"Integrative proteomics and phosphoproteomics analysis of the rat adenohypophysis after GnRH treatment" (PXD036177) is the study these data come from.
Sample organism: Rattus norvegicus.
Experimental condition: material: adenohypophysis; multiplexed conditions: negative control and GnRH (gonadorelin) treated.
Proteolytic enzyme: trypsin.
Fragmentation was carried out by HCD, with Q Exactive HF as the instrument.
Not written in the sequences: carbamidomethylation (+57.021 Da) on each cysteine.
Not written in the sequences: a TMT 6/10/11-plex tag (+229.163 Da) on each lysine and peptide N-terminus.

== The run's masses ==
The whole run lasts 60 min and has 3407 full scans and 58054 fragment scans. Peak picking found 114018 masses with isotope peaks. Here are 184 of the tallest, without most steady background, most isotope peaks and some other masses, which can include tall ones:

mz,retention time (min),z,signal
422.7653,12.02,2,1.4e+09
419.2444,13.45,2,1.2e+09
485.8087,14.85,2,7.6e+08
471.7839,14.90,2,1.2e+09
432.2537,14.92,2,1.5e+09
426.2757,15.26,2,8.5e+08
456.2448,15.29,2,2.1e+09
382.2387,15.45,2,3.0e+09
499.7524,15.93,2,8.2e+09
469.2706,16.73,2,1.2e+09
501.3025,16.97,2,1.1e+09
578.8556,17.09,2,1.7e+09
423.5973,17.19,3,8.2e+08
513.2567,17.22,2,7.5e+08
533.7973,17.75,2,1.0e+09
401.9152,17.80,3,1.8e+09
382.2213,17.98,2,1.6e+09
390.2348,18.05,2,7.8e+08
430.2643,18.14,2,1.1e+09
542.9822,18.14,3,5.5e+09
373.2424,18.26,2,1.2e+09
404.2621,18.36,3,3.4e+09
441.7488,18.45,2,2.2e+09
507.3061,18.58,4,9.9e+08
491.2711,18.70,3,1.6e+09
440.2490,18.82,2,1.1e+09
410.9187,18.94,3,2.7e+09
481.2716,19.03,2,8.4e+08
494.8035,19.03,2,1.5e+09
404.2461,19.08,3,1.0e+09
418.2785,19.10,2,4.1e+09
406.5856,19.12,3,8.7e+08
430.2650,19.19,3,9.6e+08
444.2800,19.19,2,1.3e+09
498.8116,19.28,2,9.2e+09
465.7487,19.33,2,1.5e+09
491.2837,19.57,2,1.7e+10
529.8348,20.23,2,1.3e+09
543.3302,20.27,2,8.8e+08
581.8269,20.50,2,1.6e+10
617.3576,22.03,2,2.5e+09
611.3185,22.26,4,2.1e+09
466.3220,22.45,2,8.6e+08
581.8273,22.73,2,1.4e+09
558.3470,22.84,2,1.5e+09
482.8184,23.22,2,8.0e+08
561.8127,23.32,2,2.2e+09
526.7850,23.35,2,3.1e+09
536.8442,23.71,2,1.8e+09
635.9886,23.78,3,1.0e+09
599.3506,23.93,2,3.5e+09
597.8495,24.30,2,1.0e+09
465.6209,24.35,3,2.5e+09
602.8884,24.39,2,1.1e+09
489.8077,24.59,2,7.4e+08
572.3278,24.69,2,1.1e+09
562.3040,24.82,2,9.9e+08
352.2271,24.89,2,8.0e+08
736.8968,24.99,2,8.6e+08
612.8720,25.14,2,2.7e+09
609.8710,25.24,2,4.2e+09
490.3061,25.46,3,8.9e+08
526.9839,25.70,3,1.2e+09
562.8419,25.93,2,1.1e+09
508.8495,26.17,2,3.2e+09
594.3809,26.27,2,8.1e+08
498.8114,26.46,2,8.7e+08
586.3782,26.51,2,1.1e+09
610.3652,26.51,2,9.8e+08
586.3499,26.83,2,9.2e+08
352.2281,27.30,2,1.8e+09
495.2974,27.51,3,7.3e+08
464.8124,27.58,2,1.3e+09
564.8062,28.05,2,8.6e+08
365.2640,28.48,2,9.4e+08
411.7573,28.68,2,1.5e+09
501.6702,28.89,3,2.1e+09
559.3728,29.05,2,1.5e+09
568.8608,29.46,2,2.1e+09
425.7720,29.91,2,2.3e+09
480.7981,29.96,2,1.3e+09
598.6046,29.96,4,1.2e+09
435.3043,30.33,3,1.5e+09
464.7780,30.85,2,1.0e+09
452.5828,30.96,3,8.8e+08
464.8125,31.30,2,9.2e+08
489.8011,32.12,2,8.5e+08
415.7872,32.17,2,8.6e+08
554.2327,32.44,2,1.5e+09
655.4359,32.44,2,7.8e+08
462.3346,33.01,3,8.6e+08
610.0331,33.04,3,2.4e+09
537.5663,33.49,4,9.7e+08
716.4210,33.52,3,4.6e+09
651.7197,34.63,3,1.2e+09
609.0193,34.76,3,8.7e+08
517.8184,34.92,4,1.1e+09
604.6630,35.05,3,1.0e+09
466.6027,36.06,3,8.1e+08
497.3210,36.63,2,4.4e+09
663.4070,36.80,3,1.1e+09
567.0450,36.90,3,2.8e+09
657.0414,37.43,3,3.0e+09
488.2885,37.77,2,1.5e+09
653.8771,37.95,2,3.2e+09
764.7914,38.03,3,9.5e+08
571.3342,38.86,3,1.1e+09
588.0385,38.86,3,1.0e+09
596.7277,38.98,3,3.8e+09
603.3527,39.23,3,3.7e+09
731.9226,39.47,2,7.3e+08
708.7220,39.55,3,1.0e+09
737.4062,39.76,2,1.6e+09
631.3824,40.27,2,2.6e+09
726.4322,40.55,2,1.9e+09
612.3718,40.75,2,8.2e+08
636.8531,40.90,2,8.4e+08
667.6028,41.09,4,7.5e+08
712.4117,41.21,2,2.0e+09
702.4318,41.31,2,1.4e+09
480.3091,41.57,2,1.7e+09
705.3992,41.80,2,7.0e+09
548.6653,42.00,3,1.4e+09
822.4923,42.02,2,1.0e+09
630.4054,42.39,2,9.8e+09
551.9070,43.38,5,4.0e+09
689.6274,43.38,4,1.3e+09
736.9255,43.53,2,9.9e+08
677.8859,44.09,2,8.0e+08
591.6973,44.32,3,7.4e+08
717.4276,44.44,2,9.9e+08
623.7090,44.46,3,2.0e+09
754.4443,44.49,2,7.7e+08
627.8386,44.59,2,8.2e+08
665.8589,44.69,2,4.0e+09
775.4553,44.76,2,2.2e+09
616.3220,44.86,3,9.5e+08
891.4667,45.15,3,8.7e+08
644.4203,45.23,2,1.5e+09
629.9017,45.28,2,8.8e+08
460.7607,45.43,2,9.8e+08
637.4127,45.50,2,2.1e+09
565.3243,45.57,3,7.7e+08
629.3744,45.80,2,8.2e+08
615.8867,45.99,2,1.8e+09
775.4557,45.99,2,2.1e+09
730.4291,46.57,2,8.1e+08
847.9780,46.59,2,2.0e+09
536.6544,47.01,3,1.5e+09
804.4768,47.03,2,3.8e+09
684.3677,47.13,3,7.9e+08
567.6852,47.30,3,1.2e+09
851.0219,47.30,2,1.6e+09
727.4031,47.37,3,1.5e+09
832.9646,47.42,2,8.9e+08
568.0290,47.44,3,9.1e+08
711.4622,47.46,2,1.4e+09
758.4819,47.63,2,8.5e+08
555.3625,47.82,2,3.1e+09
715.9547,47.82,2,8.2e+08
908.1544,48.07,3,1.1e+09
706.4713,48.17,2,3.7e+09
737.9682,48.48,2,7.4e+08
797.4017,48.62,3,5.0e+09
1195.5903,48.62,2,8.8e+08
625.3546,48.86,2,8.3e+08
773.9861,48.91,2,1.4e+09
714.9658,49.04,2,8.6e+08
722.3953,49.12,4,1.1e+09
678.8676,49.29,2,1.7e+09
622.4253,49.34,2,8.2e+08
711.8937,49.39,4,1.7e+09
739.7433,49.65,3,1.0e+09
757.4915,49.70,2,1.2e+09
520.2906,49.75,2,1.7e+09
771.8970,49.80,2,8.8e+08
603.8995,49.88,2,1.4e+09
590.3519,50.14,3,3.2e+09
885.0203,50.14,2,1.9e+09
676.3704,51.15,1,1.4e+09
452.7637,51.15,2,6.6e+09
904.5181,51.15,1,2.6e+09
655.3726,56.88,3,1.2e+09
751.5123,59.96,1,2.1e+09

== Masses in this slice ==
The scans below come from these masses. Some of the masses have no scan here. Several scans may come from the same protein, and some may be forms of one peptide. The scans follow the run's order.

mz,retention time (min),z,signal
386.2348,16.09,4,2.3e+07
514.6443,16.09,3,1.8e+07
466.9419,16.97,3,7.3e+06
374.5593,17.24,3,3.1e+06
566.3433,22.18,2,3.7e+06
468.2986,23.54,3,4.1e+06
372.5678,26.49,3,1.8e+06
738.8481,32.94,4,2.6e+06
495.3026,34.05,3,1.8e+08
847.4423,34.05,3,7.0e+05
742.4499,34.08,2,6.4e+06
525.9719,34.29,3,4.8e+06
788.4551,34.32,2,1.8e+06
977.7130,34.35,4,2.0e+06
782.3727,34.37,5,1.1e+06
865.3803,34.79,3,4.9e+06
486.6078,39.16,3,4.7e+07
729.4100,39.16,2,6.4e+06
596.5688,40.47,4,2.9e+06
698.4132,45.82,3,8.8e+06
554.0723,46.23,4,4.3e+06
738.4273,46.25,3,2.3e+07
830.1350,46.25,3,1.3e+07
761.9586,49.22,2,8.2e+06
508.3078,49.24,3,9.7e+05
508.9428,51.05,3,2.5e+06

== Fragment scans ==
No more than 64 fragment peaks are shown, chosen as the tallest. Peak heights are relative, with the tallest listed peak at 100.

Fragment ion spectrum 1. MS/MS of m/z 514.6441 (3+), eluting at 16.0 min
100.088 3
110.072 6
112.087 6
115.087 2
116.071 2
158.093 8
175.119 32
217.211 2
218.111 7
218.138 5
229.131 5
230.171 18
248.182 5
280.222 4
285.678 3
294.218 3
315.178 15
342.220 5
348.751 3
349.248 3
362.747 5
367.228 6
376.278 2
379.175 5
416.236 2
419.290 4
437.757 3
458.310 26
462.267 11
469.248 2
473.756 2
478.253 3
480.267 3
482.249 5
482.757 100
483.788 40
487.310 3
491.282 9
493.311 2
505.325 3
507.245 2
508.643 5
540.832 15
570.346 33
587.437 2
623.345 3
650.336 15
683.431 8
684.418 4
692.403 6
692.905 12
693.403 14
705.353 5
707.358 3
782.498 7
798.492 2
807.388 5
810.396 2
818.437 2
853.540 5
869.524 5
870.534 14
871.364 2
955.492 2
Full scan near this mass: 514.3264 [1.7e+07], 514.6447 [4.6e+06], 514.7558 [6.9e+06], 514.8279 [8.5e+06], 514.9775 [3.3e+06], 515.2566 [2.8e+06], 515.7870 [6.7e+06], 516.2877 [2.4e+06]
Leading candidate: KHLQDLSSR, probability 0.99
Explained peaks: [(175.119, "y1"), (462.267, "y4"), (705.353, "y6"), (818.437, "y7"), (955.492, "y8"), (478.253, "y8 2+"), (294.218, "b1 2+"), (362.747, "b2 2+"), (419.290, "b3 2+"), (540.832, "b5 2+"), (158.093, "y1-NH3"), (469.248, "y8-H2O 2+"), (508.643, "prec-H2O 3+"), (110.072, "imm. H"), (112.087, "imm. R-NH3"), (230.171, "cleaved tag")]

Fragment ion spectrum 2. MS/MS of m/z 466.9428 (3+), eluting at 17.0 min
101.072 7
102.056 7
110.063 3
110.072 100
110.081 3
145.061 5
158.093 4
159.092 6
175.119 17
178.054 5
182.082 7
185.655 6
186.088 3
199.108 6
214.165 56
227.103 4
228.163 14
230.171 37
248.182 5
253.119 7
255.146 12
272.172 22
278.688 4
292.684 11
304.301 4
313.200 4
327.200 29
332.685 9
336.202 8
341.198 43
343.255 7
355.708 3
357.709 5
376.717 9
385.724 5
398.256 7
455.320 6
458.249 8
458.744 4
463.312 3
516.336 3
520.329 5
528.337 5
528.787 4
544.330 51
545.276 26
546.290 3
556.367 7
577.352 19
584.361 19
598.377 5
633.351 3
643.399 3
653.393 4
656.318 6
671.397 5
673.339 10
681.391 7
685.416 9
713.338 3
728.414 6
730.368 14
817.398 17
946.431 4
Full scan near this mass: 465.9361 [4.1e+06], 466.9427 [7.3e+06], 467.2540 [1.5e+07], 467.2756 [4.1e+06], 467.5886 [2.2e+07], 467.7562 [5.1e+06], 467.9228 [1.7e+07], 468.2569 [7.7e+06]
Leading candidate: LPGTSHGGSK, probability 0.99
Explained peaks: [(463.312, "y2"), (520.329, "y3"), (577.352, "y4"), (357.709, "y5 2+"), (528.787, "y9 2+"), (343.255, "b1"), (598.377, "b4"), (685.416, "b5"), (110.072, "imm. H"), (230.171, "cleaved tag")]

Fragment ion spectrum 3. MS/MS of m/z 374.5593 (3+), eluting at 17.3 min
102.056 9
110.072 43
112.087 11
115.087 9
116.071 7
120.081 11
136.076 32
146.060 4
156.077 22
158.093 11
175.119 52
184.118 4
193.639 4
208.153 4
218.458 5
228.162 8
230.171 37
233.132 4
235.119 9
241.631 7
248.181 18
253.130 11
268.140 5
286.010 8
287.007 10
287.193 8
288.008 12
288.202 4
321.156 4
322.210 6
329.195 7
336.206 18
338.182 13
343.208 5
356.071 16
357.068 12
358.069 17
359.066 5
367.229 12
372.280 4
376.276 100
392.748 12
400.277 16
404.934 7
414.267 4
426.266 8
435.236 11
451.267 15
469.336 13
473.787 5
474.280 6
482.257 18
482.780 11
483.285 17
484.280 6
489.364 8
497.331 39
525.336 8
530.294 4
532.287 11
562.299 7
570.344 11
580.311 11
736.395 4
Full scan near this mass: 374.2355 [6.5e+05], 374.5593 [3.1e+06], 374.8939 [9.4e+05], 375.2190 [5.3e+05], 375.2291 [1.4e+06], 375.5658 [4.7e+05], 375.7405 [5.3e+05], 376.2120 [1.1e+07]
Leading candidate: RGVELYR, probability 0.99
Explained peaks: [(175.119, "y1"), (338.182, "y2"), (451.267, "y3"), (580.311, "y4"), (736.395, "y6"), (193.639, "b1 2+"), (336.206, "b4 2+"), (392.748, "b5 2+"), (474.280, "b6 2+"), (158.093, "y1-NH3"), (321.156, "y2-NH3"), (562.299, "y4-H2O"), (426.266, "b2-NH3"), (525.336, "b3-NH3"), (102.056, "imm. E"), (112.087, "imm. R-NH3"), (136.076, "imm. Y"), (230.171, "cleaved tag")]

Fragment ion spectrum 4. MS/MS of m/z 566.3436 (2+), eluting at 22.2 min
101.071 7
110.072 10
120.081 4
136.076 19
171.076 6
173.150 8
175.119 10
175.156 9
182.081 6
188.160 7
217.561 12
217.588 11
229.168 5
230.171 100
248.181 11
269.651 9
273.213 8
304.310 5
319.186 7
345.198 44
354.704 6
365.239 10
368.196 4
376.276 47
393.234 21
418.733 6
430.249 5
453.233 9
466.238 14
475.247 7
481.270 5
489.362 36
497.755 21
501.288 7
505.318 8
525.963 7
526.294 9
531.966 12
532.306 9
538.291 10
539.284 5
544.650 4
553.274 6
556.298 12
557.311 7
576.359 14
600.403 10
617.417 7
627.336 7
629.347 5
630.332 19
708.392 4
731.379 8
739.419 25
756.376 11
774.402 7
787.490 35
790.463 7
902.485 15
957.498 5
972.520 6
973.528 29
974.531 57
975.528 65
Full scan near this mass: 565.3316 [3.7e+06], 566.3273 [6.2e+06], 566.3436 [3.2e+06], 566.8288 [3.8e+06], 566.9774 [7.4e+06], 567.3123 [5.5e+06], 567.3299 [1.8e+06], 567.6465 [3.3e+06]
Leading candidate: DPGGLSK, probability 0.75
Explained peaks: [(376.276, "y1"), (787.490, "y6"), (345.198, "b1"), (556.298, "b4"), (481.270, "b3-H2O"), (538.291, "b4-H2O"), (230.171, "cleaved tag")]

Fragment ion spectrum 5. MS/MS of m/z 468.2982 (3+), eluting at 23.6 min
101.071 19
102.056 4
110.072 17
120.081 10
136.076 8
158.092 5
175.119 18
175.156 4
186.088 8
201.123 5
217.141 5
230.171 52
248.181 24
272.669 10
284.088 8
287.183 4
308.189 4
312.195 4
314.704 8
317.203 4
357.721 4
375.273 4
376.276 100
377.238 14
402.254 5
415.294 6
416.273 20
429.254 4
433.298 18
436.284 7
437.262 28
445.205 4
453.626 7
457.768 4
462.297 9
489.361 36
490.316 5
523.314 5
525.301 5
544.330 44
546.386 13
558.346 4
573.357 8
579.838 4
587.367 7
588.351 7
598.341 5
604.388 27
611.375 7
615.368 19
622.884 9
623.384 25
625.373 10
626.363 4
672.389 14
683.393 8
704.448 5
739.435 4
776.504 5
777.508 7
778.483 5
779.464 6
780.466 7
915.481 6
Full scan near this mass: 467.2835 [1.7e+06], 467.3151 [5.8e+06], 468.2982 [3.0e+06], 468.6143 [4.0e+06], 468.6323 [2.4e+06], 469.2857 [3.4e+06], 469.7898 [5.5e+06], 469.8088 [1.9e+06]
Leading candidate: RLEAGTGLK, probability 0.99
Explained peaks: [(376.276, "y1"), (489.361, "y2"), (546.386, "y3"), (704.448, "y5"), (314.704, "b3 2+"), (429.254, "b6 2+"), (457.768, "b7 2+"), (611.375, "b3-NH3"), (739.435, "b5-NH3"), (462.297, "prec-H2O 3+"), (102.056, "imm. E"), (230.171, "cleaved tag")]

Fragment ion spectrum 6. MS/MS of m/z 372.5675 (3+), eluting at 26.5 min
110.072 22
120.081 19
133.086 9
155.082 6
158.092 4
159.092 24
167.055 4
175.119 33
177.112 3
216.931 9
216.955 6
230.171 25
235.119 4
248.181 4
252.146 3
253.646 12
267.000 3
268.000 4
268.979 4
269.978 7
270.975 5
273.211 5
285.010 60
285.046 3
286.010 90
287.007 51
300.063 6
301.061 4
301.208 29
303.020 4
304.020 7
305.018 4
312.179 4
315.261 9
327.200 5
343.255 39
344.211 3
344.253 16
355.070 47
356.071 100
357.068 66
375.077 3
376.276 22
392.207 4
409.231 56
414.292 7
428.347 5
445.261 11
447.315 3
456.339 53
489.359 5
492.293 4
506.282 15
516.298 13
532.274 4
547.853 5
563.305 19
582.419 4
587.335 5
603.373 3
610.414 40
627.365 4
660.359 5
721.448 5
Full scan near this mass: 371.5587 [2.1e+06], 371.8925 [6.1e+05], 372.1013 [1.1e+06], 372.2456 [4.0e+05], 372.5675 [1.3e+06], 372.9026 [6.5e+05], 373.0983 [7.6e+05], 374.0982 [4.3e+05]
Leading candidate: LLPGPPHR, probability 0.99
Explained peaks: [(175.119, "y1"), (312.179, "y2"), (409.231, "y3"), (506.282, "y4"), (253.646, "y4 2+"), (563.305, "y5"), (660.359, "y6"), (343.255, "b1"), (456.339, "b2"), (610.414, "b4"), (158.092, "y1-NH3"), (392.207, "y3-NH3"), (315.261, "a1"), (428.347, "a2"), (582.419, "a4"), (110.072, "imm. H"), (230.171, "cleaved tag")]

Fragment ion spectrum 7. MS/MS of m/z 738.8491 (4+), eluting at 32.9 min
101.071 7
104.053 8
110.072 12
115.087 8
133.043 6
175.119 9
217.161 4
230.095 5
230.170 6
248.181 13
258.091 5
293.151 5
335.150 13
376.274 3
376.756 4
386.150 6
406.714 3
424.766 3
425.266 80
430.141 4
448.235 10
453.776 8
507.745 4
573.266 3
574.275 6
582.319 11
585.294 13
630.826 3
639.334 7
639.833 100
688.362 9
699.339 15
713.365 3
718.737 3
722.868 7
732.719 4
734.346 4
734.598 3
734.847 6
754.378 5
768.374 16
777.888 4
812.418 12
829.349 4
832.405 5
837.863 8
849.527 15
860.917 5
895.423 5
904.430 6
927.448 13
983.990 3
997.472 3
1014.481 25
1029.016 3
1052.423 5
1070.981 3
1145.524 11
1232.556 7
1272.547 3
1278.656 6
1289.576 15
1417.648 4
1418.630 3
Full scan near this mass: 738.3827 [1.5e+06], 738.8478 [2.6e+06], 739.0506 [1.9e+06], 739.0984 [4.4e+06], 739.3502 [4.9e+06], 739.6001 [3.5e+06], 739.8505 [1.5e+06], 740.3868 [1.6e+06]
Leading candidate: KFN(+0.98)GPCDPCQGSMSDLNHICR, probability 0.99
Explained peaks: [(175.119, "y1"), (335.150, "y2"), (448.235, "y3"), (585.294, "y4"), (293.151, "y4 2+"), (699.339, "y5"), (812.418, "y6"), (406.714, "y6 2+"), (927.448, "y7"), (1014.481, "y8"), (507.745, "y8 2+"), (1145.524, "y9"), (573.266, "y9 2+"), (1232.556, "y10"), (1289.576, "y11"), (837.863, "y14 2+"), (1052.423, "y18 2+"), (849.527, "b3"), (425.266, "b3 2+"), (453.776, "b4 2+"), (582.319, "b6 2+"), (1278.656, "b7"), (639.833, "b7 2+"), (688.362, "b8 2+"), (768.374, "b9 2+"), (832.405, "b10 2+"), (860.917, "b11 2+"), (904.430, "b12 2+"), (1070.981, "b15 2+"), (1272.547, "y11-NH3"), (829.349, "y14-NH3 2+"), (630.826, "b7-H2O 2+"), (895.423, "b12-H2O 2+"), (734.346, "prec-H2O 4+"), (734.598, "prec-NH3 4+"), (230.095, "PC-CO internal"), (258.091, "PC internal"), (386.150, "PCQ internal"), (430.141, "N(+0.98)GPC internal"), (101.071, "imm. Q"), (104.053, "imm. M"), (110.072, "imm. H"), (133.043, "imm. C(cam)"), (230.170, "cleaved tag"), (734.847, "prec-NH3 4+ 13C")]

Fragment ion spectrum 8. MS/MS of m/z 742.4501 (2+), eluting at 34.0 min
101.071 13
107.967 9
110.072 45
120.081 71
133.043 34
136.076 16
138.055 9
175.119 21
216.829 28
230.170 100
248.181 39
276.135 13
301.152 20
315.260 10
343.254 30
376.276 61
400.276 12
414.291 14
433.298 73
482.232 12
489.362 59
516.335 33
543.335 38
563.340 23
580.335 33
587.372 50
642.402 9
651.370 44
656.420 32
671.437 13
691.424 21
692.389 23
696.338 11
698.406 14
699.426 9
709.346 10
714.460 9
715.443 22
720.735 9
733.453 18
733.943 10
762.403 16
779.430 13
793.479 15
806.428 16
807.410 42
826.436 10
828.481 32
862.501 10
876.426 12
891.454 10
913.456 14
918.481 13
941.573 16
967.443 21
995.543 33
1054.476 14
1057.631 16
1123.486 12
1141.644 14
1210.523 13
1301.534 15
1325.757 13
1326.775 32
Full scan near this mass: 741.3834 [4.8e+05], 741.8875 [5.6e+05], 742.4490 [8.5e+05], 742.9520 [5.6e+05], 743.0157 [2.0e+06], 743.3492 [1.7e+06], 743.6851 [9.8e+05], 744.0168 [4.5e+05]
Leading candidate: LAELHSDLK, probability 0.99
Explained peaks: [(376.276, "y1"), (489.362, "y2"), (691.424, "y4"), (828.481, "y5"), (941.573, "y6"), (1141.644, "y8"), (343.254, "b1"), (414.291, "b2"), (543.335, "b3"), (656.420, "b4"), (793.479, "b5"), (995.543, "b7"), (862.501, "b6-H2O"), (315.260, "a1"), (733.453, "prec-H2O 2+"), (733.943, "prec-NH3 2+"), (110.072, "imm. H"), (230.170, "cleaved tag")]
Likely also present: GLYEDCSSCFQAM(+15.99)GK/3 at m/z 743.02, with b2 400.276, y2 433.298, b3 563.340, y3 580.335, y4 651.370, b4 692.389, y5 779.430, b5 807.410, b6 967.443, b7 1054.476, b9 1301.534

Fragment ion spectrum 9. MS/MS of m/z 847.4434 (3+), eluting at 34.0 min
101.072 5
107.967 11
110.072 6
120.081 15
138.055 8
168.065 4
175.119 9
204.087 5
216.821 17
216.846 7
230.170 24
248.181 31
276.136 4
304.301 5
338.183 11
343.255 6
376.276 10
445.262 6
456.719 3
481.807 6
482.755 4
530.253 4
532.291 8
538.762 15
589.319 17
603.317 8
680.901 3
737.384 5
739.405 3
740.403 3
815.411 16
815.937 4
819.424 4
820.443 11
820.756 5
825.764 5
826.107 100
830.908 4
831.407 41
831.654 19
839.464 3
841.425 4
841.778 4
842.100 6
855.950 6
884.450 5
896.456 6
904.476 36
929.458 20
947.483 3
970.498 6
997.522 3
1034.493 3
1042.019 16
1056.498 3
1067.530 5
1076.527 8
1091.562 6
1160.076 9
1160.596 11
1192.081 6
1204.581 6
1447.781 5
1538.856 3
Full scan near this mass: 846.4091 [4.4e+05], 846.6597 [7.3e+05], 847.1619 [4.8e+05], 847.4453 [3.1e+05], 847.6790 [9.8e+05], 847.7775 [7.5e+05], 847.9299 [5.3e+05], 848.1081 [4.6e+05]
Leading candidate: LSSGM(+15.99)SRPPANAEIFSCNK, probability 0.90
Explained peaks: [(376.276, "y1"), (737.384, "y4"), (884.450, "y5"), (997.522, "y6"), (343.255, "b1"), (482.755, "b7 2+"), (947.483, "b7-NH3"), (826.107, "prec-CH4SO 3+"), (841.425, "prec-H2O 3+"), (120.081, "imm. F"), (230.170, "cleaved tag")]

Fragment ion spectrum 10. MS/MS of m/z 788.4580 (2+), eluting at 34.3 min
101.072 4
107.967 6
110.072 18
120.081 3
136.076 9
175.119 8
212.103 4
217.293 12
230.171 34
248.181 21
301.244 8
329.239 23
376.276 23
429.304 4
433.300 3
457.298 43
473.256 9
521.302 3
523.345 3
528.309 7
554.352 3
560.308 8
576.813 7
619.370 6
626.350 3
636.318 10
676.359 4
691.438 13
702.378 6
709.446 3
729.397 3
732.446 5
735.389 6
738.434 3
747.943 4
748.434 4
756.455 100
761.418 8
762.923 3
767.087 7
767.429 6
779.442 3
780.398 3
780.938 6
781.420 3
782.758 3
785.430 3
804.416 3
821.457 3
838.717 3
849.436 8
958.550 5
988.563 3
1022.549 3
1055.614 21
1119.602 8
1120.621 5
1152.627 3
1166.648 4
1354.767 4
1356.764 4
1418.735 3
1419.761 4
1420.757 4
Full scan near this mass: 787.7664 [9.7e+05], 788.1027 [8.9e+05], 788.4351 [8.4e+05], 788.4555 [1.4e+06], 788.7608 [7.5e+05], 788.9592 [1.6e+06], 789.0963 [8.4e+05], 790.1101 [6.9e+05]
Leading candidate: VQPPSM(+15.99)PAFK, probability 0.99
Explained peaks: [(376.276, "y1"), (523.345, "y2"), (691.438, "y4"), (1022.549, "y7"), (1119.602, "y8"), (560.308, "y8 2+"), (329.239, "b1"), (457.298, "b2"), (554.352, "b3"), (738.434, "b5"), (1055.614, "y8-CH4SO"), (528.309, "y8-CH4SO 2+"), (301.244, "a1"), (429.304, "a2"), (756.455, "prec-CH4SO 2+"), (779.442, "prec-H2O 2+"), (101.072, "imm. Q"), (120.081, "imm. F"), (230.171, "cleaved tag")]

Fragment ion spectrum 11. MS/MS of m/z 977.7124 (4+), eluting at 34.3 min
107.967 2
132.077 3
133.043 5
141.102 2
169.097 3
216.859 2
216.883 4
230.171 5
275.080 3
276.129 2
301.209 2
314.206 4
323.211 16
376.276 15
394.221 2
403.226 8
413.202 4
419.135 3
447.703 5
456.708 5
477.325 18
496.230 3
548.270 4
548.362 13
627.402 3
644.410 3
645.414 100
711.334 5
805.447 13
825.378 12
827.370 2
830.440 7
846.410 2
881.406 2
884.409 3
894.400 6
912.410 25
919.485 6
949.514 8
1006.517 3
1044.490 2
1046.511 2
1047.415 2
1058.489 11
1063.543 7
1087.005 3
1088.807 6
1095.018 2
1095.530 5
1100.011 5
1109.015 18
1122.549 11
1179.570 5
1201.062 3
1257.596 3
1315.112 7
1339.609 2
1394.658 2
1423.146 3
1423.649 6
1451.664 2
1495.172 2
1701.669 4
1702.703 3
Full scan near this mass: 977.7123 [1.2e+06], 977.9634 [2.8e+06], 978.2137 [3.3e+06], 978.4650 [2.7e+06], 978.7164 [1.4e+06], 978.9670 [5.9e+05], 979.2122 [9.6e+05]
Leading candidate: ASCYNSPLGCCSDGKTPSLDSEGSNCPATK, probability 0.99
Explained peaks: [(376.276, "y1"), (477.325, "y2"), (548.362, "y3"), (645.414, "y4"), (323.211, "y4 2+"), (805.447, "y5"), (403.226, "y5 2+"), (919.485, "y6"), (1006.517, "y7"), (1063.543, "y8"), (1394.658, "y11"), (846.410, "y14 2+"), (301.209, "b1"), (548.270, "b3"), (711.334, "b4"), (825.378, "b5"), (912.410, "b6"), (1122.549, "b8"), (1179.570, "b9"), (1339.609, "b10"), (1058.489, "b15 2+"), (1109.015, "b16 2+"), (1201.062, "b18 2+"), (1257.596, "b19 2+"), (1315.112, "b20 2+"), (1423.146, "b22 2+"), (1451.664, "b23 2+"), (1495.172, "b24 2+"), (627.402, "y4-H2O"), (314.206, "y4-H2O 2+"), (394.221, "y5-H2O 2+"), (1046.511, "y8-NH3"), (894.400, "b6-H2O"), (1100.011, "b16-H2O 2+"), (884.409, "a6"), (141.102, "PA-CO internal"), (169.097, "PA internal"), (275.080, "NC internal"), (413.202, "PSLD internal"), (419.135, "GSNC internal"), (133.043, "imm. C(cam)"), (230.171, "cleaved tag"), (1423.649, "b22 2+ 13C")]

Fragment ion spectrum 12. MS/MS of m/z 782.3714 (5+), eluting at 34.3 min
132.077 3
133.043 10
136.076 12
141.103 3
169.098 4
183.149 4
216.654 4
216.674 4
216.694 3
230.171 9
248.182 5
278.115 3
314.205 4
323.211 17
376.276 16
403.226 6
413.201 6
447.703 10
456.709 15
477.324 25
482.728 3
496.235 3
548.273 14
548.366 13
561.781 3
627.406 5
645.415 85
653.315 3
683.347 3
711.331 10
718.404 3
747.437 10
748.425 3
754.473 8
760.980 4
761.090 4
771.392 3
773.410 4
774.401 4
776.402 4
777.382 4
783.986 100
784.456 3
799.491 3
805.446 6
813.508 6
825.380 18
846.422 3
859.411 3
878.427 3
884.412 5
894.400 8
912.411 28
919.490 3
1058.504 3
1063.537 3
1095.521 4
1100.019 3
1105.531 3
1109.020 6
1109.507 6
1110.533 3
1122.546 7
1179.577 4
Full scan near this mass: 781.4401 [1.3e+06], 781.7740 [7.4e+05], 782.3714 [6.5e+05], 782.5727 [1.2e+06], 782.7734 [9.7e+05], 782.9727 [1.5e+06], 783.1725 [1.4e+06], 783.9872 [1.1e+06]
Same neutral mass as scan 11, in a different charge state and at about the same time. Shared peaks include that scan's y3, y4, y4 2+, y5, y5 2+, y6, y8 and y14 2+.
Leading candidate: ASCYNSPLGCCSDGKTPSLDSEGSNCPATK, probability 0.99
Explained peaks: [(376.276, "y1"), (477.324, "y2"), (548.366, "y3"), (645.415, "y4"), (323.211, "y4 2+"), (805.446, "y5"), (403.226, "y5 2+"), (919.490, "y6"), (1063.537, "y8"), (846.422, "y14 2+"), (548.273, "b3"), (711.331, "b4"), (825.380, "b5"), (912.411, "b6"), (1122.546, "b8"), (1179.577, "b9"), (1058.504, "b15 2+"), (1109.020, "b16 2+"), (627.406, "y4-H2O"), (314.205, "y4-H2O 2+"), (894.400, "b6-H2O"), (1105.531, "b8-NH3"), (1100.019, "b16-H2O 2+"), (884.412, "a6"), (141.103, "PA-CO internal"), (169.098, "PA internal"), (278.115, "YN internal"), (413.201, "PSLD internal"), (133.043, "imm. C(cam)"), (136.076, "imm. Y"), (230.171, "cleaved tag")]

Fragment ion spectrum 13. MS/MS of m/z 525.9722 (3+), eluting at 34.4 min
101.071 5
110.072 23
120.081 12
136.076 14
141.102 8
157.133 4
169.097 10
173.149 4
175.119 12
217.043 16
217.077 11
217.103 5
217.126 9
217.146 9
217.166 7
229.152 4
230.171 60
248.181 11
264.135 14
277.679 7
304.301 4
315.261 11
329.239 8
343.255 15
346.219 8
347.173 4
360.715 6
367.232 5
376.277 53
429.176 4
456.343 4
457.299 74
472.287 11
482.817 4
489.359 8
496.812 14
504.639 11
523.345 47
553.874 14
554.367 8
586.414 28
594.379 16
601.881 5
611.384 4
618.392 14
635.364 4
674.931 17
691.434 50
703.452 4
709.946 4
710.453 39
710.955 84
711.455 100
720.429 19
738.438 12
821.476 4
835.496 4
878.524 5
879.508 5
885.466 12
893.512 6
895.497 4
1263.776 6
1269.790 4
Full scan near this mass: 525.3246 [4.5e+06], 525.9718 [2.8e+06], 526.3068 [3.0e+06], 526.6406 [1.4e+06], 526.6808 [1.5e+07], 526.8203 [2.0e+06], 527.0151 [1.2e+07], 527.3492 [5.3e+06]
The same neutral mass as scan 10, at another charge and at about the same time. Shared peaks include scan 10's b1, b2, b5, y1, y2 and y4.
Leading candidate: VQPPSM(+15.99)PAFK, probability 0.99
Explained peaks: [(376.277, "y1"), (523.345, "y2"), (594.379, "y3"), (691.434, "y4"), (346.219, "y4 2+"), (329.239, "b1"), (457.299, "b2"), (738.438, "b5"), (885.466, "b6"), (720.429, "b5-H2O"), (821.476, "b6-CH4SO"), (504.639, "prec-CH4SO 3+"), (101.071, "imm. Q"), (120.081, "imm. F"), (230.171, "cleaved tag")]

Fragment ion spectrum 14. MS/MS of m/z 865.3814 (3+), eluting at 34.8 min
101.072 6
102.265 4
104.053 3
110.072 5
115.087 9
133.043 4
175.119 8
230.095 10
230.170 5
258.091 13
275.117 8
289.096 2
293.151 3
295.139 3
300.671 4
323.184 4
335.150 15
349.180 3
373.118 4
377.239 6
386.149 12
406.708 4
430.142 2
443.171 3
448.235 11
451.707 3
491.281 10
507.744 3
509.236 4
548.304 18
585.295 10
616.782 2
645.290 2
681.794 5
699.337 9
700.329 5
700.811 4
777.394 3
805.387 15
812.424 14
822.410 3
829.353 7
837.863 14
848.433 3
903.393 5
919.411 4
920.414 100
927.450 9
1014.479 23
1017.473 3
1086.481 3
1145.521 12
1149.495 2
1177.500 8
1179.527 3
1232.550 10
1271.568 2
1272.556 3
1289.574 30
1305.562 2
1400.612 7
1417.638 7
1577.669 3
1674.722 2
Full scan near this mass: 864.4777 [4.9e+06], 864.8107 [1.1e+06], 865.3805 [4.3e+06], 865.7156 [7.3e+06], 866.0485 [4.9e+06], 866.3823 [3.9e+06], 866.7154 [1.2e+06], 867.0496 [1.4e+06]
Relative to scan 7, this peptide measures about 358.24 Da lighter. The peaks in common include that scan's y6, y7, y8, y8 2+, y9, y10, y11 and y14 2+. Shifted by that mass: scan 7's b3 to 491.281 (b2 here), b7 to 920.414 (b6 here).
Leading candidate: FNGPCDPCQGSMSDLNHICR, probability 0.99
Explained peaks: [(175.119, "y1"), (335.150, "y2"), (448.235, "y3"), (585.295, "y4"), (293.151, "y4 2+"), (699.337, "y5"), (812.424, "y6"), (927.450, "y7"), (1014.479, "y8"), (507.744, "y8 2+"), (1145.521, "y9"), (1232.550, "y10"), (616.782, "y10 2+"), (1289.574, "y11"), (645.290, "y11 2+"), (1417.638, "y12"), (1577.669, "y13"), (1674.722, "y14"), (837.863, "y14 2+"), (377.239, "b1"), (491.281, "b2"), (548.304, "b3"), (805.387, "b5"), (920.414, "b6"), (1017.473, "b7"), (1177.500, "b8"), (1305.562, "b9"), (1271.568, "y11-H2O"), (1272.556, "y11-NH3"), (1400.612, "y12-NH3"), (700.811, "y12-NH3 2+"), (829.353, "y14-NH3 2+"), (903.393, "b6-NH3"), (777.394, "a5"), (230.095, "PC-CO internal"), (258.091, "PC internal"), (289.096, "CQ internal"), (373.118, "PCD internal"), (386.149, "PCQ internal"), (430.142, "GPCD internal"), (443.171, "PCQG internal"), (101.072, "imm. Q"), (104.053, "imm. M"), (110.072, "imm. H"), (133.043, "imm. C(cam)"), (230.170, "cleaved tag")]

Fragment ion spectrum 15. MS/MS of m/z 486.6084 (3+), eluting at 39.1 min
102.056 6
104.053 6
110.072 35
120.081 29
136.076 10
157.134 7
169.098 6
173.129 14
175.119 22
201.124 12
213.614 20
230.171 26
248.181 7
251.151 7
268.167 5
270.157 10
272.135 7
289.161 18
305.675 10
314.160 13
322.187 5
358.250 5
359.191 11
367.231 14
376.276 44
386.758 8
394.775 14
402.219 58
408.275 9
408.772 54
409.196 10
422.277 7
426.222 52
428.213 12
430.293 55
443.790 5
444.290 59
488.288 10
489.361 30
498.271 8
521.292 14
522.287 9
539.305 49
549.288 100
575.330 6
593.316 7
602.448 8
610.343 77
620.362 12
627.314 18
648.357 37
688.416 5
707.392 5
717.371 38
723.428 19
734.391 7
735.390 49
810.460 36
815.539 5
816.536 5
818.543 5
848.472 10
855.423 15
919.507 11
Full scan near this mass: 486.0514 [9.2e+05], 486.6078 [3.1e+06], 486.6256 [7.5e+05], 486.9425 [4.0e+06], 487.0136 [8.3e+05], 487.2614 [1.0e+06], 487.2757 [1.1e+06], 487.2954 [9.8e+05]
Leading candidate: GDFVSLALHNR, probability 0.99
Explained peaks: [(175.119, "y1"), (289.161, "y2"), (426.222, "y3"), (213.614, "y3 2+"), (539.305, "y4"), (270.157, "y4 2+"), (610.343, "y5"), (305.675, "y5 2+"), (723.428, "y6"), (810.460, "y7"), (402.219, "b2"), (549.288, "b3"), (648.357, "b4"), (735.390, "b5"), (848.472, "b6"), (919.507, "b7"), (272.135, "y2-NH3"), (409.196, "y3-NH3"), (593.316, "y5-NH3"), (521.292, "a3"), (620.362, "a4"), (707.392, "a5"), (173.129, "SL-CO internal"), (201.124, "SL internal"), (251.151, "LH internal"), (322.187, "ALH internal"), (110.072, "imm. H"), (120.081, "imm. F"), (230.171, "cleaved tag")]

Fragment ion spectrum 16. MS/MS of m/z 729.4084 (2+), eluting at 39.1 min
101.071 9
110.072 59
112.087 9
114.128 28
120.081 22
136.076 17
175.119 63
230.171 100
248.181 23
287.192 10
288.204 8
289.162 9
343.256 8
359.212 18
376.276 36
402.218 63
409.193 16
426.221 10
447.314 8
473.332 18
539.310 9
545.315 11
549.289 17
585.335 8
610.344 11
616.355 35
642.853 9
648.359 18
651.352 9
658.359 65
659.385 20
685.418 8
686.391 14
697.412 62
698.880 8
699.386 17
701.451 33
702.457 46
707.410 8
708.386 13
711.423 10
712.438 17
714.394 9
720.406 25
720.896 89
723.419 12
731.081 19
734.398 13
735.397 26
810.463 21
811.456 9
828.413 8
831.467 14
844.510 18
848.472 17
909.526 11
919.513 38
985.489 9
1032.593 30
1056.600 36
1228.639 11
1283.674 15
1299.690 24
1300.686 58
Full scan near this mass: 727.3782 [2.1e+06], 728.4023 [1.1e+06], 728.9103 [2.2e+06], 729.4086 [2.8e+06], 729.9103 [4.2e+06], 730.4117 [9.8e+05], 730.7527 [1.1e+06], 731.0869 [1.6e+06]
The same neutral mass as scan 15, in a different charge state and at about the same time. The peaks in common include that scan's b7, y1, y2, y3, y4, y5, y6 and y7.
Leading candidate: GDFVSLALHNR, probability 0.99
Explained peaks: [(175.119, "y1"), (289.162, "y2"), (426.221, "y3"), (539.310, "y4"), (610.344, "y5"), (723.419, "y6"), (810.463, "y7"), (909.526, "y8"), (1056.600, "y9"), (287.192, "b1"), (402.218, "b2"), (549.289, "b3"), (648.359, "b4"), (735.397, "b5"), (848.472, "b6"), (919.513, "b7"), (1032.593, "b8"), (585.335, "b9 2+"), (409.193, "y3-NH3"), (720.406, "prec-H2O 2+"), (720.896, "prec-NH3 2+"), (110.072, "imm. H"), (112.087, "imm. R-NH3"), (120.081, "imm. F"), (230.171, "cleaved tag")]

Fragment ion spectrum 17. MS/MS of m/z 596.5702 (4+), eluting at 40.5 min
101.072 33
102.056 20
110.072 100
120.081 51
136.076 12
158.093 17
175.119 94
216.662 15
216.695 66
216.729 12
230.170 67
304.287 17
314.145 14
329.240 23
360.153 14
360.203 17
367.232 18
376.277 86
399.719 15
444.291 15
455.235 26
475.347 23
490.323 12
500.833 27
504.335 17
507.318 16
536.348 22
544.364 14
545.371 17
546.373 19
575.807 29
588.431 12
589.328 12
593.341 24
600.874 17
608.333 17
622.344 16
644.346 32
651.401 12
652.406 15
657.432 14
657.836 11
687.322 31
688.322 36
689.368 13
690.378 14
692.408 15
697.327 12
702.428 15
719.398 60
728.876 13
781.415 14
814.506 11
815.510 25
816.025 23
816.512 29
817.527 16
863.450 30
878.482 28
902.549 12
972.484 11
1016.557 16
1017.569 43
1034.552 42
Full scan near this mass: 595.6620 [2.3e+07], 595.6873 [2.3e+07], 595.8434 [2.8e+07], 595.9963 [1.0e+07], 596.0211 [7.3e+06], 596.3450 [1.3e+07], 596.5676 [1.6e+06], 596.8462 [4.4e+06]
Leading candidate: ADLDHQLQYLHTPDMK, probability 0.99
Explained peaks: [(376.277, "y1"), (507.318, "y2"), (622.344, "y3"), (719.398, "y4"), (360.203, "y4 2+"), (644.346, "b4"), (455.235, "b6 2+"), (575.807, "b8 2+"), (101.072, "imm. Q"), (110.072, "imm. H"), (136.076, "imm. Y"), (230.170, "cleaved tag")]

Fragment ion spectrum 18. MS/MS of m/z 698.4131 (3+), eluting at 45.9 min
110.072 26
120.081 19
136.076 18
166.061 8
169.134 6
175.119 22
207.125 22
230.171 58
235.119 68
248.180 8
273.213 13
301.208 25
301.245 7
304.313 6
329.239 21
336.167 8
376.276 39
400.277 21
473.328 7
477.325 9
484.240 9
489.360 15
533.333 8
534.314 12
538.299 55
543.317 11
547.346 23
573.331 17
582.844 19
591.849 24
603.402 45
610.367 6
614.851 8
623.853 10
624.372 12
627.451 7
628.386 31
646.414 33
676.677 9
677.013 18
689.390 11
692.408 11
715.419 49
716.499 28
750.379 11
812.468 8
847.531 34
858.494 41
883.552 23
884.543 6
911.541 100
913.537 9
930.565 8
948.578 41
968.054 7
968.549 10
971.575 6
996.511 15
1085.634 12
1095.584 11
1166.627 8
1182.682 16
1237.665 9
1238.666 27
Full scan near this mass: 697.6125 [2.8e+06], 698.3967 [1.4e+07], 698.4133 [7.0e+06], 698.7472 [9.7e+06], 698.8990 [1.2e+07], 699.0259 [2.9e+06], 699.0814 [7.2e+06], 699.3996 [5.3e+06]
Leading candidate: VLGESPVPHTMLNLK, probability 0.99
Explained peaks: [(376.276, "y1"), (489.360, "y2"), (603.402, "y3"), (847.531, "y5"), (948.578, "y6"), (1085.634, "y7"), (543.317, "y7 2+"), (1182.682, "y8"), (591.849, "y8 2+"), (329.239, "b1"), (628.386, "b4"), (715.419, "b5"), (812.468, "b6"), (911.541, "b7"), (573.331, "b9 2+"), (623.853, "b10 2+"), (930.565, "y6-H2O"), (534.314, "y7-H2O 2+"), (582.844, "y8-H2O 2+"), (614.851, "b10-H2O 2+"), (301.245, "a1"), (692.408, "prec-H2O 3+"), (207.125, "PH-CO internal"), (235.119, "PH internal"), (336.167, "PHT internal"), (110.072, "imm. H"), (230.171, "cleaved tag")]
Likely also present: AVFVPDIYSR/2 at m/z 698.40, with y1 175.119, b2 400.277, y4 538.299, b3 547.346, b4 646.414, y6 750.379, b6 858.494, b7 971.575, y8 996.511, y9 1095.584

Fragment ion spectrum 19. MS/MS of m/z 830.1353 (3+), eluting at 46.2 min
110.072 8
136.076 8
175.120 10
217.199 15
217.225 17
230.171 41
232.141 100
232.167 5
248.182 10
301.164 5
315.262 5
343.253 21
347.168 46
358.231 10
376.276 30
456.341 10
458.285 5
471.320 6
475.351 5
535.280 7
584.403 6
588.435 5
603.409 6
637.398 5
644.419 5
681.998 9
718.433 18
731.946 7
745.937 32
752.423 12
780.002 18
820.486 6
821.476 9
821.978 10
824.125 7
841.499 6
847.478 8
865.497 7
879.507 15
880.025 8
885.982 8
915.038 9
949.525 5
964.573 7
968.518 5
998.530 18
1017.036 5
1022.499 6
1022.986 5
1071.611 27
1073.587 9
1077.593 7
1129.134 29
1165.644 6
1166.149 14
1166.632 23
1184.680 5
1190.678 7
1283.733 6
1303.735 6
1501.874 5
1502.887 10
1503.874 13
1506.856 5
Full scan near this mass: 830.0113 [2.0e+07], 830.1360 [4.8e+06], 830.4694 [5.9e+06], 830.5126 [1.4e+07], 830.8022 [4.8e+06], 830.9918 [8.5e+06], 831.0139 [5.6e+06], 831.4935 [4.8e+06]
Leading candidate: LLFDETQGKPAVAVVDN(+0.98)GR, probability 0.99
Explained peaks: [(175.120, "y1"), (232.141, "y2"), (347.168, "y3"), (998.530, "y10"), (885.982, "y15 2+"), (1017.036, "y17 2+"), (1073.587, "y18 2+"), (343.253, "b1"), (456.341, "b2"), (603.409, "b3"), (718.433, "b4"), (847.478, "b5"), (745.937, "b9 2+"), (879.507, "b12 2+"), (915.038, "b13 2+"), (964.573, "b14 2+"), (1071.611, "b16 2+"), (1129.134, "b17 2+"), (821.476, "b11-NH3 2+"), (315.262, "a1"), (824.125, "prec-H2O 3+"), (230.171, "cleaved tag"), (821.978, "b11-NH3 2+ 13C")]

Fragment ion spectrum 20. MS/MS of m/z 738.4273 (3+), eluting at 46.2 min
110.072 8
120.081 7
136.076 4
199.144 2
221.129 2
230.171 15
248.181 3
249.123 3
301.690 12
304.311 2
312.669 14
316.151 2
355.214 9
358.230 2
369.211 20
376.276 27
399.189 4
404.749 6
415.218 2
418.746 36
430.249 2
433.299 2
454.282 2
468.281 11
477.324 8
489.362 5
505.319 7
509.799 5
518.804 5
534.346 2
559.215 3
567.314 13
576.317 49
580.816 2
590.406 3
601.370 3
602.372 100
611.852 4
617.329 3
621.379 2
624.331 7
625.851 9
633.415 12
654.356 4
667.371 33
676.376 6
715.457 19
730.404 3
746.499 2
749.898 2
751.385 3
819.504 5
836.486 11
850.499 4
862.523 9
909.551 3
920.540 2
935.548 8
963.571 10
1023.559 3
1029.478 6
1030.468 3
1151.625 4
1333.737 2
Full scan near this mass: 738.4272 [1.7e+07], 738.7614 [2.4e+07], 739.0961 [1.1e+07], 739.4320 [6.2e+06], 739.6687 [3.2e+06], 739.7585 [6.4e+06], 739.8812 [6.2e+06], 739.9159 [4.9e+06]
Leading candidate: EAHGIVVTDVTFLPEK, probability 0.99
Explained peaks: [(376.276, "y1"), (505.319, "y2"), (602.372, "y3"), (301.690, "y3 2+"), (715.457, "y4"), (358.230, "y4 2+"), (862.523, "y5"), (963.571, "y6"), (430.249, "b2"), (567.314, "b3"), (624.331, "b4"), (312.669, "b4 2+"), (369.211, "b5 2+"), (836.486, "b6"), (418.746, "b6 2+"), (935.548, "b7"), (468.281, "b7 2+"), (518.804, "b8 2+"), (1151.625, "b9"), (576.317, "b9 2+"), (625.851, "b10 2+"), (676.376, "b11 2+"), (509.799, "b8-H2O 2+"), (1333.737, "b11-H2O"), (667.371, "b11-H2O 2+"), (199.144, "VV internal"), (221.129, "TF-CO internal"), (249.123, "TF internal"), (316.151, "VTD internal"), (415.218, "VVTD internal"), (110.072, "imm. H"), (120.081, "imm. F"), (230.171, "cleaved tag")]

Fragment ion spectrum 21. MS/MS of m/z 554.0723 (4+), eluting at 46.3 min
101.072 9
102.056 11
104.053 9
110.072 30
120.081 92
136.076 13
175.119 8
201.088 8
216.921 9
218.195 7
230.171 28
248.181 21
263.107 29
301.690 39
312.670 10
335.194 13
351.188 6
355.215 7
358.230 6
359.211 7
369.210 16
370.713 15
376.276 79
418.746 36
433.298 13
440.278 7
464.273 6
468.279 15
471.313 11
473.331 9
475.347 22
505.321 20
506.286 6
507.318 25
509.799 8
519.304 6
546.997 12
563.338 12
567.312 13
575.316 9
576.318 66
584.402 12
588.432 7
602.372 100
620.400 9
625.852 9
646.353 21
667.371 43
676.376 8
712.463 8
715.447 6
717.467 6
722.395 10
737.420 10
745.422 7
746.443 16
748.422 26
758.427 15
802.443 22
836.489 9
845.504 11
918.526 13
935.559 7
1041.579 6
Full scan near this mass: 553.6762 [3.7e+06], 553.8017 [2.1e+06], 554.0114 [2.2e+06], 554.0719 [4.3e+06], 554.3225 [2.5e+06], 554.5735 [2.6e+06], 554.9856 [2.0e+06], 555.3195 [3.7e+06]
Same neutral mass as scan 20, at another charge and at about the same time. Shared peaks include scan 20's b10 2+, b11 2+, y1, y2, y3, y3 2+, y4 and y4 2+.
Leading candidate: EAHGIVVTDVTFLPEK, probability 0.99
Explained peaks: [(376.276, "y1"), (505.321, "y2"), (602.372, "y3"), (301.690, "y3 2+"), (715.447, "y4"), (358.230, "y4 2+"), (359.211, "b1"), (567.312, "b3"), (312.670, "b4 2+"), (737.420, "b5"), (369.210, "b5 2+"), (836.489, "b6"), (418.746, "b6 2+"), (935.559, "b7"), (468.279, "b7 2+"), (576.318, "b9 2+"), (625.852, "b10 2+"), (676.376, "b11 2+"), (845.504, "y5-NH3"), (509.799, "b8-H2O 2+"), (667.371, "b11-H2O 2+"), (102.056, "imm. E"), (110.072, "imm. H"), (120.081, "imm. F"), (230.171, "cleaved tag")]

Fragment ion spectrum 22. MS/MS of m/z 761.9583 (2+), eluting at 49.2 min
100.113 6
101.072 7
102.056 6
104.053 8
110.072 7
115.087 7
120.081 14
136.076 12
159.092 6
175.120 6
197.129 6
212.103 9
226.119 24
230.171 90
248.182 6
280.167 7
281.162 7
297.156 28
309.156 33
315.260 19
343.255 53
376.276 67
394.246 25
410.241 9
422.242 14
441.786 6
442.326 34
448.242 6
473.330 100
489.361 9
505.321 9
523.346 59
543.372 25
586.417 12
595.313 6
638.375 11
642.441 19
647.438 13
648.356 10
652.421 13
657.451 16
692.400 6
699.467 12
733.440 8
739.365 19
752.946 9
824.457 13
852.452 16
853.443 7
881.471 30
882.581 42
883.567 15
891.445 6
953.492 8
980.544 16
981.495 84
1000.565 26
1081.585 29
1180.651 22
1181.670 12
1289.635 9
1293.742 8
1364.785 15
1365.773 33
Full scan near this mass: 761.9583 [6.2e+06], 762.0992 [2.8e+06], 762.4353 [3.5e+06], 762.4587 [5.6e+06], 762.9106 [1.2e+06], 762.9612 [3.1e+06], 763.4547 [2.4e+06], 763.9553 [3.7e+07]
Leading candidate: LVTVGWDFK, probability 0.99
Explained peaks: [(376.276, "y1"), (523.346, "y2"), (638.375, "y3"), (824.457, "y4"), (881.471, "y5"), (980.544, "y6"), (1081.585, "y7"), (1180.651, "y8"), (343.255, "b1"), (442.326, "b2"), (543.372, "b3"), (642.441, "b4"), (699.467, "b5"), (1000.565, "b7"), (315.260, "a1"), (752.946, "prec-H2O 2+"), (120.081, "imm. F"), (159.092, "imm. W"), (230.171, "cleaved tag")]
Likely also present: SMFGSLEPPNIPQALPK/3 at m/z 762.10, with b2 448.242, y2 473.330, y3 586.417, b3 595.313, y4 657.451, b5 739.365, b6 852.452, b7 981.495, b10 1289.635

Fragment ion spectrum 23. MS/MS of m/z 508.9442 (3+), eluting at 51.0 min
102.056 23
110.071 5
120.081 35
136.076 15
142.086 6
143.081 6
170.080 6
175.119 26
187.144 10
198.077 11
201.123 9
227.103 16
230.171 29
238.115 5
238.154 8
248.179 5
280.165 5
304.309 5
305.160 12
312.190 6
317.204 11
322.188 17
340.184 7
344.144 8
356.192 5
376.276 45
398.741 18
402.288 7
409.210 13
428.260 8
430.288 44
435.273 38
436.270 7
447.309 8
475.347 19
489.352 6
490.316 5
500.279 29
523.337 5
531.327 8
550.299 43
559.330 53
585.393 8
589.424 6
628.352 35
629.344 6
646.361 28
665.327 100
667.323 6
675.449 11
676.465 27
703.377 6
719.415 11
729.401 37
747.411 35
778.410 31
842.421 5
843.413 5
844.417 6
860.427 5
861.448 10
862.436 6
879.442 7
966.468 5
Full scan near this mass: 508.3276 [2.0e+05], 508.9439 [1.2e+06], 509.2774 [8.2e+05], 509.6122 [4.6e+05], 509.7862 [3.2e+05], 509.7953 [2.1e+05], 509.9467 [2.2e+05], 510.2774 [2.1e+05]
Leading candidate: SIESTLDDLFR, probability 0.99
Explained peaks: [(175.119, "y1"), (322.188, "y2"), (435.273, "y3"), (550.299, "y4"), (665.327, "y5"), (778.410, "y6"), (317.204, "b1"), (430.288, "b2"), (559.330, "b3"), (646.361, "b4"), (747.411, "b5"), (305.160, "y2-NH3"), (861.448, "y7-H2O"), (862.436, "y7-NH3"), (628.352, "b4-H2O"), (729.401, "b5-H2O"), (402.288, "a2"), (719.415, "a5"), (344.144, "LDD internal"), (102.056, "imm. E"), (120.081, "imm. F"), (230.171, "cleaved tag")]

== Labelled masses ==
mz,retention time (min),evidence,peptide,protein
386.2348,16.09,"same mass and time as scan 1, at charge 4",KHLQDLSSR,Lrpap1
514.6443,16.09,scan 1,KHLQDLSSR,Lrpap1
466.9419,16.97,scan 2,LPGTSHGGSK,Smchd1
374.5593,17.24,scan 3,RGVELYR,Preb
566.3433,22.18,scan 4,DPGGLSK (uncertain),"Smchd1, if the peptide is right"
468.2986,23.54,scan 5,RLEAGTGLK,Herc6
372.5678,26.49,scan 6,LLPGPPHR,Smchd1
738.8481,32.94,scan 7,KFN(+0.98)GPCDPCQGSMSDLNHICR,Agrn
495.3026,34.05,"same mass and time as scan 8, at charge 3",LAELHSDLK,Lrpap1
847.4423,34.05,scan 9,LSSGM(+15.99)SRPPANAEIFSCNK,Smchd1
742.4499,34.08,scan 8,LAELHSDLK,Lrpap1
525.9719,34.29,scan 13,VQPPSM(+15.99)PAFK,Agrn
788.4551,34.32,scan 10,VQPPSM(+15.99)PAFK,Agrn
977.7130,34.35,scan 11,ASCYNSPLGCCSDGKTPSLDSEGSNCPATK,Agrn
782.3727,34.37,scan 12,ASCYNSPLGCCSDGKTPSLDSEGSNCPATK,Agrn
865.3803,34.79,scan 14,FNGPCDPCQGSMSDLNHICR,Agrn
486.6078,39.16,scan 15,GDFVSLALHNR,Agrn
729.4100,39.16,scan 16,GDFVSLALHNR,Agrn
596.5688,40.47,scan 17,ADLDHQLQYLHTPDMK,Smchd1
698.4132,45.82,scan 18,VLGESPVPHTMLNLK,a variant or close relative of Agrn
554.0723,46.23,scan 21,EAHGIVVTDVTFLPEK,Preb
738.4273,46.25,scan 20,EAHGIVVTDVTFLPEK,Preb
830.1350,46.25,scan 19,LLFDETQGKPAVAVVDN(+0.98)GR,Smchd1
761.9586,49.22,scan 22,LVTVGWDFK,Preb
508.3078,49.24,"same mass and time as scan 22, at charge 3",LVTVGWDFK,Preb
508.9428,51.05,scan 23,SIESTLDDLFR,Agrn

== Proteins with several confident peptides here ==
- Scans 1 and 8: 2 peptides of Alpha-2-macroglobulin receptor-associated protein (Lrpap1, Q99068). These scans cover residues 79-87 and 343-351 of its 360 residues.
- Scans 2, 6, 9, 17 and 19: 5 peptides of Structural maintenance of chromosomes flexible hinge domain containing 1 (Smchd1, A0A8I6GAU4). These scans cover residues 255-273, 819-828, 1008-1015, 1503-1521 and 2010-2025 of its 2092 residues. Scan 4 may belong here too.
- Scans 3, 20, 21 and 22: 3 peptides of Guanine nucleotide-exchange factor SEC12 (Preb, Q9WTV0). These scans cover residues 5-11, 210-218 and 340-355 of its 417 residues.
- Scans 7, 10, 11, 12, 13, 14, 15, 16, 18 and 23: 7 peptides of Agrin (Agrn, P25304) or of its close relatives.